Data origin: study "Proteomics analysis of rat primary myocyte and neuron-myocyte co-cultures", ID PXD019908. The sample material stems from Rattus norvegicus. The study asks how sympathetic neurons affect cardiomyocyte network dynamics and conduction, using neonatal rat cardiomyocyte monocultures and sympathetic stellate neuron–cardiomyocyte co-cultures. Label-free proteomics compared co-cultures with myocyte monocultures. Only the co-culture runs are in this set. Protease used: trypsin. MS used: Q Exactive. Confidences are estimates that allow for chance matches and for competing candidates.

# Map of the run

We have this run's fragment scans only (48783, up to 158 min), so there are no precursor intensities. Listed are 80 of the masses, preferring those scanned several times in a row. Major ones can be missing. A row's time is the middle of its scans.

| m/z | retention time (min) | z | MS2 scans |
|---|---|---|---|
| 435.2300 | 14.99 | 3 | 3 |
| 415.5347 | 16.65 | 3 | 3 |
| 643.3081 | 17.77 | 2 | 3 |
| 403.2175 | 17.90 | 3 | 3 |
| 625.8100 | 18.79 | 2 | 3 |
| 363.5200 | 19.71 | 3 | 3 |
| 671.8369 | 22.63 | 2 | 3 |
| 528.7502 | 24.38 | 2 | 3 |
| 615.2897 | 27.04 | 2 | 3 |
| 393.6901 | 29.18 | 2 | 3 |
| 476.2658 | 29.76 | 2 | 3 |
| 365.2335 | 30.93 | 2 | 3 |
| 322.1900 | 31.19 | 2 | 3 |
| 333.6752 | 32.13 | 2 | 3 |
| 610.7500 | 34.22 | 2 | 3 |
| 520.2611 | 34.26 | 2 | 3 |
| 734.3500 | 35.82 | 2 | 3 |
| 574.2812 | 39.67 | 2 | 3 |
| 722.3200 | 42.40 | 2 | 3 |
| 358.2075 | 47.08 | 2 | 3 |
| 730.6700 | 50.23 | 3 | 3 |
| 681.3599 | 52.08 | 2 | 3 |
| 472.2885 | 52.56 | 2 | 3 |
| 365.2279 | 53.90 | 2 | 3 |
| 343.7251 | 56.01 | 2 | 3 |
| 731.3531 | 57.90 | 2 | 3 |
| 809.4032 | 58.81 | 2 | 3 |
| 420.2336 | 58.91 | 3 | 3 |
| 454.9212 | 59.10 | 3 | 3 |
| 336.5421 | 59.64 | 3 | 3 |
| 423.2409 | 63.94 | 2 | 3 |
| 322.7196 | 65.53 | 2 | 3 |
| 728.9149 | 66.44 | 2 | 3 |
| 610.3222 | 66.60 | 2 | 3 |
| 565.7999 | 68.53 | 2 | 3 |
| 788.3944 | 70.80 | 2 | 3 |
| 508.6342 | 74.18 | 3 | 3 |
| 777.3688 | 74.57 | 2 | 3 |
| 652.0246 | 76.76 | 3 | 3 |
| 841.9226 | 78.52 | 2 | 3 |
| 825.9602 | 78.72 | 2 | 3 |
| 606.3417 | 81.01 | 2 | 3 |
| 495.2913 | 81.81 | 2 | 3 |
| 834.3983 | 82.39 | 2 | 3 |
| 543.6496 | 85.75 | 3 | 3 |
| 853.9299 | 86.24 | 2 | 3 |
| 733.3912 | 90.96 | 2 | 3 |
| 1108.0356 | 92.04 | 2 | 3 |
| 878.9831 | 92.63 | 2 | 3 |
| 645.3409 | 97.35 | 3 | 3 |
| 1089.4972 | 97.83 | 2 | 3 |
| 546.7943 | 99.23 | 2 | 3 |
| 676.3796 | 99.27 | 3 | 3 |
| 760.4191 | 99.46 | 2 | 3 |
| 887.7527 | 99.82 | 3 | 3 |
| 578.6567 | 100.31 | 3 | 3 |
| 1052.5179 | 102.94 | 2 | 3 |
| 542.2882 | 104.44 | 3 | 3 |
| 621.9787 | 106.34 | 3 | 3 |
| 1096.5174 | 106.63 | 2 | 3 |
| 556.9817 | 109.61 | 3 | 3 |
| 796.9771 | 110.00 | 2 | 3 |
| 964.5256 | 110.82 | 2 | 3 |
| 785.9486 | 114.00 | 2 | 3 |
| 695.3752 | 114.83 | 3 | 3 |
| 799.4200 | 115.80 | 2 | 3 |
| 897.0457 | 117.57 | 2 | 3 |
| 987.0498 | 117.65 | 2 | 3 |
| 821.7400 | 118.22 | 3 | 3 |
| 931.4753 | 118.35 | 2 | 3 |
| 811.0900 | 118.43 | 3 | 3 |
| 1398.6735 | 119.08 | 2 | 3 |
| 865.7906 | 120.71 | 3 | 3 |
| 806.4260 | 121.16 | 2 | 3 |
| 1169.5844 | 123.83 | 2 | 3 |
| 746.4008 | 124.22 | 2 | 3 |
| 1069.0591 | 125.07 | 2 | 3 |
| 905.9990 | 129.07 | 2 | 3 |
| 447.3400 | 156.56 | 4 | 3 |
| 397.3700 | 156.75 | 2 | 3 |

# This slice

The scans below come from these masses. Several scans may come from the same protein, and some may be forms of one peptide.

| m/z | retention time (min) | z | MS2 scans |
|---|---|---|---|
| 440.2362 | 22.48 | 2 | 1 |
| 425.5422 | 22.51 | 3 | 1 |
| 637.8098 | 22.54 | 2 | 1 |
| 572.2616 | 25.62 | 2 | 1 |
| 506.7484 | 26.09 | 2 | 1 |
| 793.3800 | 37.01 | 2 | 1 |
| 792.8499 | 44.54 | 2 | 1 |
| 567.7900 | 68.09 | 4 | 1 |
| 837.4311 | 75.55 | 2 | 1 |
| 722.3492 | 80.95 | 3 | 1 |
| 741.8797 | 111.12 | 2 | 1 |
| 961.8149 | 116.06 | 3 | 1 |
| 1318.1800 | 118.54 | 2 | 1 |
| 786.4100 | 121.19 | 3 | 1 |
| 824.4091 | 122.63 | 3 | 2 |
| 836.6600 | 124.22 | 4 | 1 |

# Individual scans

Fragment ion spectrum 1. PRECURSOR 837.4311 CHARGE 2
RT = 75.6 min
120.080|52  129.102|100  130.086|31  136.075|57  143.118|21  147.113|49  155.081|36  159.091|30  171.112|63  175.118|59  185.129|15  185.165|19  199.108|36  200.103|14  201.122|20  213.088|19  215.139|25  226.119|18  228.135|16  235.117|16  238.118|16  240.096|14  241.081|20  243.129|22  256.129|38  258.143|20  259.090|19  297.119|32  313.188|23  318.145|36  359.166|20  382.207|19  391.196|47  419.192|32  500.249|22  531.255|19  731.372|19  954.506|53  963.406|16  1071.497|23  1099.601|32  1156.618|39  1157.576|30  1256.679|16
Annotation: y1-H2O 129.102; a2 171.112; immonium Y 136.075; y8 954.506; y1 147.113; a4 391.196; b3 256.129; internal-PGY 318.145; b2 199.108; b4 419.192; y1-NH3 130.086; b5-H2O 500.249; a3 228.135; b3-H2O 238.118
Suggested sequence: TPGYVTTPHTMDLLK
Posterior probability: 90%
Lower-ranked matches: none found

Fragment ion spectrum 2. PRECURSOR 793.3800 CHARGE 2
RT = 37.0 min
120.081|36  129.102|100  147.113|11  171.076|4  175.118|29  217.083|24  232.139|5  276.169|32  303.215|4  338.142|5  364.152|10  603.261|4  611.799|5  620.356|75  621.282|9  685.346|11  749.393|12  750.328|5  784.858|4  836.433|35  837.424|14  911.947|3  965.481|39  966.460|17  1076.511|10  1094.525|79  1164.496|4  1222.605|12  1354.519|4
Annotation: y9 1094.525; y5 620.356; y8 965.481; immonium F 120.081; y7 836.433; y1 175.118; b2 217.083; y10 1222.605; y6 749.393; y11(2+) 685.346; y9-H2O 1076.511; b3 364.152; b5 621.282; y10(2+) 611.799; b6 750.328; p-NH3(2+) 784.858; y2 303.215
Suggested sequence: TDFKEESEPGYKR
Posterior probability: 99%
Lower-ranked matches: none found

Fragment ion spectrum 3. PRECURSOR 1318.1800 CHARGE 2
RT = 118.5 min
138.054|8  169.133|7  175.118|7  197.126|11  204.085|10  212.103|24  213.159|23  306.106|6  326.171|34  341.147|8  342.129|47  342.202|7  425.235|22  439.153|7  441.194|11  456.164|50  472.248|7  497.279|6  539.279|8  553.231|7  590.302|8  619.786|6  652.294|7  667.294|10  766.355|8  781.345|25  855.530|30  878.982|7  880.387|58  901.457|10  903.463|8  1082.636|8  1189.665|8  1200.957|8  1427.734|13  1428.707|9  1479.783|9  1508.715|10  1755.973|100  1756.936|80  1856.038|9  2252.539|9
Annotation: y17 1755.973; b8 880.387; b4 456.164; internal-PED 342.129; internal-PVE 326.171; y8 855.530; b7 781.345; b2 212.103; internal-VI 213.159; internal-PV 197.126; internal-PEDPVE 667.294; b3 341.147; y10 1082.636; b4-NH3 439.153; b5 553.231; b6 652.294; internal-PV-CO 169.133
Suggested sequence: NPEDPVEVPGGFLSDLNPASLQVIK
Posterior probability: 90%
Lower-ranked matches: none found

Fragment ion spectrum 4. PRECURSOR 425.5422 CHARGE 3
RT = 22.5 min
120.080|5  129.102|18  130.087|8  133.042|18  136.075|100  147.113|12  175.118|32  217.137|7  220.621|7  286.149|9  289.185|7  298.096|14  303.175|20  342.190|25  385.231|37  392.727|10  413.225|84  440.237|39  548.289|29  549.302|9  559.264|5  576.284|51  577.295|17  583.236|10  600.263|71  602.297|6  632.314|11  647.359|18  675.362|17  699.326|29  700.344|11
Annotation: immonium Y 136.075; b4 413.225; y4 600.263; b5 576.284; y3 440.237; a4 385.231; y1 175.118; y5 699.326; a5 548.289; b3 342.190; y2 303.175; immonium C(cam) 133.042; a6 647.359; b6 675.362; internal-C[+57.0215]H 298.096; y4-NH3 583.236; y2-NH3 286.149; y3(2+) 220.621; b5-NH3 559.264
Suggested sequence: RGQAYVC[+57.0215]HQR
Posterior probability: 99%
Lower-ranked matches: none found

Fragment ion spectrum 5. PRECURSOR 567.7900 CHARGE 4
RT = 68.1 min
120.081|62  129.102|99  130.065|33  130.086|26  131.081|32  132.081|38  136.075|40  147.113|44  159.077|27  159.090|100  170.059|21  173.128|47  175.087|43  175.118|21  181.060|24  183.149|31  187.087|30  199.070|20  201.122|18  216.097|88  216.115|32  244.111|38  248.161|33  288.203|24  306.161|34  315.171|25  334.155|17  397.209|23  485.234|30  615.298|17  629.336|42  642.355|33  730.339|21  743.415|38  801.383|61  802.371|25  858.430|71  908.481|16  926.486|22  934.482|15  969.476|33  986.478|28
Annotation: immonium W 159.090; y1-H2O 129.102; b2 216.097; y8 858.430; internal-SL-CO 173.128; y1 147.113; y7 743.415; y2 248.161; y9-NH3 969.476; y6 642.355; internal-TG-CO 131.081; y9-NH3(2+) 485.234; y9 986.478; internal-TG 159.077; y1-NH3 130.086; b3 315.171; internal-PIAD 397.209; b9 926.486; b2-NH3 199.070; internal-SL 201.122; y11(2+) 615.298; b9-H2O 908.481
Suggested sequence: SQVKPIADSLGWQDTGSHITK
Posterior probability: 90%
Lower-ranked matches: none found

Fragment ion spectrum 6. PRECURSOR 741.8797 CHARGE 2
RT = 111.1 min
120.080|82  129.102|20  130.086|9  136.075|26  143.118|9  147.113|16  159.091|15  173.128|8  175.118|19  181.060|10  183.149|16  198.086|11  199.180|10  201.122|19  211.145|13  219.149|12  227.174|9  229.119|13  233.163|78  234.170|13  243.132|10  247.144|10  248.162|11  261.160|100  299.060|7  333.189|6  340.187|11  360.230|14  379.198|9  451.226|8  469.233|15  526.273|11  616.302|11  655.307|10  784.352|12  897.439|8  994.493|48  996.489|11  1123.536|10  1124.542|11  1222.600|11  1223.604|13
Annotation: b2 261.160; immonium F 120.080; a2 233.163; y8 994.493; y1-H2O 129.102; internal-VE-CO 201.122; y1 147.113; internal-PL-CO 183.149; internal-EPLE 469.233; b3 360.230; internal-VE 229.119; y10+i 1223.604; internal-PL 211.145; internal-FV-CO 219.149; y6 784.352; internal-PLEEF 616.302; internal-EPL 340.187; y10 1222.600; y9+i 1124.542; y4 526.273; y2 248.162; y5 655.307; internal-LE 243.132; y9 1123.536; internal-FV 247.144; y3 379.198; y1-NH3 130.086; y7 897.439
Suggested sequence: LFVEPLEEFMTK
Posterior probability: 99%
Lower-ranked matches: none found

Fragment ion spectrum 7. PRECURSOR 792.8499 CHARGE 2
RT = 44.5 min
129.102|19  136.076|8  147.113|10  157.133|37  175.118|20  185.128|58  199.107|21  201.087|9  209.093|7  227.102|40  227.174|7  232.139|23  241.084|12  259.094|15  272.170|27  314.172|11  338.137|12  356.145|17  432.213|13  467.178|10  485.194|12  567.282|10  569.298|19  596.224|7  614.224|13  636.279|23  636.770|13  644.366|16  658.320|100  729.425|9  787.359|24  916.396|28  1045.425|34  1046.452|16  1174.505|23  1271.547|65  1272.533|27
Annotation: y6 658.320; y11 1271.547; b2 185.128; internal-EP 227.102; a2 157.133; y9 1045.425; y8 916.396; y7 787.359; y10 1174.505; y2 232.139; y11(2+) 636.279; internal-EP-CO 199.107; y1 175.118; internal-EPE 356.145; internal-EE 259.094; y4 432.213; internal-EE-H2O 241.084; internal-EPE-H2O 338.137; b3 314.172; internal-AE 201.087; internal-EP-H2O 209.093
Suggested sequence: LAEPEEEEPEAEGR
Posterior probability: 99%
Lower-ranked matches: none found

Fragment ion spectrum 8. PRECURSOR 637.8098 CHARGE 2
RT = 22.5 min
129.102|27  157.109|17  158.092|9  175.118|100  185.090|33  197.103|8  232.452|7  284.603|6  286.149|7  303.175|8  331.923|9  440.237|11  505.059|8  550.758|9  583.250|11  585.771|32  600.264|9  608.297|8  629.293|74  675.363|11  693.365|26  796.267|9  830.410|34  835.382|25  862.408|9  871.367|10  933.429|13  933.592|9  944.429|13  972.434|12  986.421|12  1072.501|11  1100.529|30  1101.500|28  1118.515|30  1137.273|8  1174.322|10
The same neutral mass as scan 4, at another charge and at about the same time. The peaks in common include that scan's b6, y1, y2, y3 and y4.
Annotation: y1 175.118; p-NH3(2+) 629.293; y9 1118.515; y9-NH3 1101.500; b7 835.382; y1-H2O 157.109; y7 933.429; b8 972.434; y4-NH3 583.250; b6 675.363; y3 440.237; y1-NH3 158.092; b9(2+) 550.758; y6 862.408; y4 600.264; b2-NH3 197.103; y2 303.175; y2-NH3 286.149
Suggested sequence: RGQAYVC[+57.0215]HQR
Posterior probability: 99%
Lower-ranked matches: none found

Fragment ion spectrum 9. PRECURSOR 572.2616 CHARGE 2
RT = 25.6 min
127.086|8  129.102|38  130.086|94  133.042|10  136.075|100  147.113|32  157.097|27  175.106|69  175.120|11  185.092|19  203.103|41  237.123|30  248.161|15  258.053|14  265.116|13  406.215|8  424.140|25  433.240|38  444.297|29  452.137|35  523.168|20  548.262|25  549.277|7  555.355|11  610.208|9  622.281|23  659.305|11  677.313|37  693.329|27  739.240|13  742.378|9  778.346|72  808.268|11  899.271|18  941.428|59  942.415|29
Annotation: immonium Y 136.075; y1-NH3 130.086; y7 778.346; a2 175.106; y8 941.428; b2 203.103; y1-H2O 129.102; y4 433.240; y6 677.313; y1 147.113; internal-TY-CO 237.123; y5 548.262; b2-H2O 185.092; y2 248.161; internal-TY 265.116; y6-H2O 659.305
Suggested sequence: TTYTEDGQTK
Posterior probability: 99%
Lower-ranked matches: none found

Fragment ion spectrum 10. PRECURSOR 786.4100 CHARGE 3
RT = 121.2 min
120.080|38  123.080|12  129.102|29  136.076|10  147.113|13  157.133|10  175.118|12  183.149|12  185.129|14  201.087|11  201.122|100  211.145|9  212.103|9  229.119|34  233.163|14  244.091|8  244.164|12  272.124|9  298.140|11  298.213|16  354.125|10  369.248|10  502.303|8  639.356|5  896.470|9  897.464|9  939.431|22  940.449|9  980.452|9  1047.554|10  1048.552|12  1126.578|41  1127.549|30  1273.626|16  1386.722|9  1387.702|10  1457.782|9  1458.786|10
Annotation: a2 201.122; y9 1126.578; immonium F 120.080; b2 229.119; y1-H2O 129.102; y10 1273.626; internal-AIL 298.213; internal-AI 185.129; y1 147.113; internal-AE 201.087; b3-H2O 298.140; y12+i 1458.786; internal-AILA 369.248; internal-AI-CO 157.133; y11 1386.722; y12 1457.782; internal-AEA 272.124; internal-EN 244.091; y4 502.303; y5 639.356
Suggested sequence: DLSSAEAILALFPENFHQNLK
Posterior probability: 90%
Lower-ranked matches: none found

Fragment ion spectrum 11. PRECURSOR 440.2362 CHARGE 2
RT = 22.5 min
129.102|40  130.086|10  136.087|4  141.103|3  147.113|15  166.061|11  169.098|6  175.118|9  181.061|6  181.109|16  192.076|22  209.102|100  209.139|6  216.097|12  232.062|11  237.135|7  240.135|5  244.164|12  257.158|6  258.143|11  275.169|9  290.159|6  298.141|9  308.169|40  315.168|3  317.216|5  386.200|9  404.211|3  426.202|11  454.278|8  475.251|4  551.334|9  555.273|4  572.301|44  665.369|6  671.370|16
Annotation: b2 209.102; y5 572.301; y1-H2O 129.102; b3 308.169; y6 671.370; a2 181.109; y1 147.113; y2-NH3 258.143; y1-NH3 130.086; y3-H2O 386.200; y2 275.169; internal-HV 237.135; y2-H2O 257.158; internal-PA 169.098; b3-H2O 290.159; internal-HV-CO 209.139; y5-NH3 555.273; y4 475.251; y3 404.211; internal-PA-CO 141.103
Suggested sequence: AHVPAEQK
Posterior probability: 99%
Lower-ranked matches: none found

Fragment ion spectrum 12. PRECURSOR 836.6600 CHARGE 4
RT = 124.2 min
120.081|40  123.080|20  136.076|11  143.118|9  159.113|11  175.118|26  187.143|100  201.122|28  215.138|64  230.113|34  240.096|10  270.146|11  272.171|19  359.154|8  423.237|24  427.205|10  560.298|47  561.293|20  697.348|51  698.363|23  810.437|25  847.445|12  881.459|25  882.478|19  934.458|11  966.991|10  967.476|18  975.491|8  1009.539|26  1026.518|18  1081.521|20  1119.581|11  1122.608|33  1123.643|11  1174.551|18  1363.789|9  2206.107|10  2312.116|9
Annotation: a2 187.143; b2 215.138; y5 697.348; y4 560.298; immonium F 120.081; internal-TQ 230.113; y9 1122.608; internal-SL 201.122; y8 1009.539; y1 175.118; y7 881.459; y6 810.437; y3 423.237; y25(3+) 967.476; y16-NH3(2+) 966.991; internal-TQE 359.154; y16(2+) 975.491
Suggested sequence: TLLDN[+0.9840]TC[+57.0215]SSLSVTQEEAEQLLQALHHFTR at M+1
Posterior probability: 35%
Lower-ranked matches: TLLDNTC[+57.0215]SSLSVTQEEAEQ[+0.9840]LLQALHHFTR at M+1 (prob. 25%); TLLDNTC[+57.0215]SSLSVTQEEAEQLLQALHHFTR at M+2 (prob. 20%); TLLDNTC[+57.0215]SSLSVTQ[+0.9840]EEAEQLLQALHHFTR at M+1 (prob. 5%)
A deamidated peptide is hard to tell from a heavier isotope of the unmodified one.

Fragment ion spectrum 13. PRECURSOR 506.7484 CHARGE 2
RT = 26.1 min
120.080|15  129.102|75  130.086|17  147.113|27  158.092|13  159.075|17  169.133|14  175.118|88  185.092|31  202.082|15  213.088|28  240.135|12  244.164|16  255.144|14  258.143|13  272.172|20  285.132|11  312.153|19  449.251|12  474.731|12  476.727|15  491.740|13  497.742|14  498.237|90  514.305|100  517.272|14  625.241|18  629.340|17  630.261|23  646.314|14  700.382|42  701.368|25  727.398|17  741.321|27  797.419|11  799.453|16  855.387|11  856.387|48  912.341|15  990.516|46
Annotation: no assignments
Suggested sequence: unknown

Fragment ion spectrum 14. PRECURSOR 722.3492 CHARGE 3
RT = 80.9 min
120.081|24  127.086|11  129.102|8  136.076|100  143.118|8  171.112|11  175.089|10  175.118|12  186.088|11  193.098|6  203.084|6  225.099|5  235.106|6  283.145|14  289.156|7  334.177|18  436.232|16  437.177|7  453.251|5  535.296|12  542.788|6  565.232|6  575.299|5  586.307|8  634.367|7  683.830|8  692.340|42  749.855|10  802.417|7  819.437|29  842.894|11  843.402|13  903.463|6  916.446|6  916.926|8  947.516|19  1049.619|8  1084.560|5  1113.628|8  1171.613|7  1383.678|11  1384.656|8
Annotation: immonium Y 136.076; y12(2+) 692.340; y7 819.437; immonium F 120.081; y8 947.516; b3 334.177; y3 436.232; y15(2+)+i 843.402; y4 535.296; y1 175.118; internal-QG 186.088; y12 1383.678; y15(2+) 842.894; b2 171.112; y13(2+) 749.855; y12-NH3(2+) 683.830; y10(2+) 586.307; a2 143.118; y7-NH3 802.417; y5 634.367; internal-PDSH 437.177; y2 289.156; y10 1171.613; y9(2+) 542.788; y16(2+) 916.446; internal-PDSHQ 565.232; internal-FS 235.106; internal-SH 225.099; y9 1084.560
Suggested sequence: LGYFSVDPDSHQGQVVFNR
Posterior probability: 99%
Lower-ranked matches: none found

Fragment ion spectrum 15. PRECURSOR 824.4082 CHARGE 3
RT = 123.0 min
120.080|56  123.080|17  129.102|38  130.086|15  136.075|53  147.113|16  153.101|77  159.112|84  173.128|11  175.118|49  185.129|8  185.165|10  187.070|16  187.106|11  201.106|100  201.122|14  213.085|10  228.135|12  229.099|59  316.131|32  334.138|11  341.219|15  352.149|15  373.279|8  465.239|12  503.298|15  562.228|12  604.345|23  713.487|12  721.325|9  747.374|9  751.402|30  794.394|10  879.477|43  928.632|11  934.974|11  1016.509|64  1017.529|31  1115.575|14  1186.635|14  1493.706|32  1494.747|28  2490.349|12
Annotation: internal-PM-CO 201.106; a2 159.112; y8 1016.509; internal-PM 229.099; immonium F 120.080; immonium Y 136.075; y1 175.118; y7 879.477; y12 1493.706; internal-PMS 316.131; y6 751.402; y5 604.345; y4 503.298; internal-STY 352.149; y9 1115.575; internal-SI 201.122; y10 1186.635; internal-SI-CO 173.128; y15(2+) 934.974; b2 187.106; internal-STY-H2O 334.138; y12(2+) 747.374
Suggested sequence: SVPMSTYLVC[+57.0215]FAVHQFTSIQR
Posterior probability: 99%
Lower-ranked matches: none found

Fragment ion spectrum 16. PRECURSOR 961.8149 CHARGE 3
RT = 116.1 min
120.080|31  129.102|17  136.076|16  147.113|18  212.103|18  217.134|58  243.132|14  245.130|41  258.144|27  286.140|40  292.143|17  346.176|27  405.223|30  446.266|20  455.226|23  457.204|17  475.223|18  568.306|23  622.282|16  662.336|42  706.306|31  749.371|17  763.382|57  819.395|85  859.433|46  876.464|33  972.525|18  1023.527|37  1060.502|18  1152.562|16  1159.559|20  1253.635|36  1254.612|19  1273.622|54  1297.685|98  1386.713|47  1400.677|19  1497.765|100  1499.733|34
Annotation: y13 1497.765; b8 819.395; internal-PF-CO 217.134; y7 763.382; b13 1273.622; b14 1386.713; y8-NH3 859.433; y6 662.336; internal-PF 245.130; b3 286.140; y9 1023.527; y11 1253.635; y8 876.464; immonium F 120.080; b7 706.306; internal-PGHI 405.223; a3 258.144; internal-PFT 346.176; internal-PGSVNI 568.306; internal-PGSVN 455.226; y4 446.266; b12 1159.559; y12 1400.677; b11 1060.502; y1 147.113; y13(2+) 749.371; y1-H2O 129.102; y10 1152.562; internal-PFTEF 622.282; internal-IE 243.132
Suggested sequence: DGIEPGHIPGSVNIPFTEFLTSEGLEK
Posterior probability: 99%
Lower-ranked matches: none found

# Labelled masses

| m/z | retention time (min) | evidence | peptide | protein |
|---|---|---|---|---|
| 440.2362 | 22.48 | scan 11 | AHVPAEQK | Suox |
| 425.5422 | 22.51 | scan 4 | RGQAYVC[+57.0215]HQR | Qars1 |
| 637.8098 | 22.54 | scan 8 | RGQAYVC[+57.0215]HQR | Qars1 |
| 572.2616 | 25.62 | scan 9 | TTYTEDGQTK | Enpep |
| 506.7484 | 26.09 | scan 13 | not assigned | - |
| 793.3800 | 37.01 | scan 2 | TDFKEESEPGYKR | Qars1 |
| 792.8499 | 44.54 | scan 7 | LAEPEEEEPEAEGR | Mxra7 |
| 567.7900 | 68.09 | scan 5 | SQVKPIADSLGWQDTGSHITK | Enpep |
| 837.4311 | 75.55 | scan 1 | TPGYVTTPHTMDLLK | Qars1 |
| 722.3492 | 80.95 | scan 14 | LGYFSVDPDSHQGQVVFNR | Qars1 |
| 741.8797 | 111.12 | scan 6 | LFVEPLEEFMTK | Cog3 |
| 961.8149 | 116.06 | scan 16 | DGIEPGHIPGSVNIPFTEFLTSEGLEK | Mpst |
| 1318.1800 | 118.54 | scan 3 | NPEDPVEVPGGFLSDLNPASLQVIK | Qars1 |
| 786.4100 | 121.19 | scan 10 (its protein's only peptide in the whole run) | DLSSAEAILALFPENFHQNLK | Commd9 (rests on one peptide) |
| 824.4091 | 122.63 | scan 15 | SVPMSTYLVC[+57.0215]FAVHQFTSIQR | Enpep |
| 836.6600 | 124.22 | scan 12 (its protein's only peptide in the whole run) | TLLDN[+0.9840]TC[+57.0215]SSLSVTQEEAEQLLQALHHFTR at M+1 (uncertain) | Commd9 (rests on one peptide) |

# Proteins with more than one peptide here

- Scans 1, 2, 3, 4, 8 and 14: 5 peptides of Glutamine--tRNA ligase (Qars1, Q66H61). These scans cover residues 240-254, 352-361, 617-629, 700-724 and 746-764 of its 775 residues.
- Scans 5, 9 and 15: 3 peptides of Glutamyl aminopeptidase (Enpep, P50123). These scans cover residues 198-207, 271-291 and 713-733 of its 945 residues.
- Scans 10 and 12: 2 peptides of COMM domain containing 9 (Commd9, A0ABK0LAQ1). These scans cover residues 41-69 and 75-95 of its 210 residues.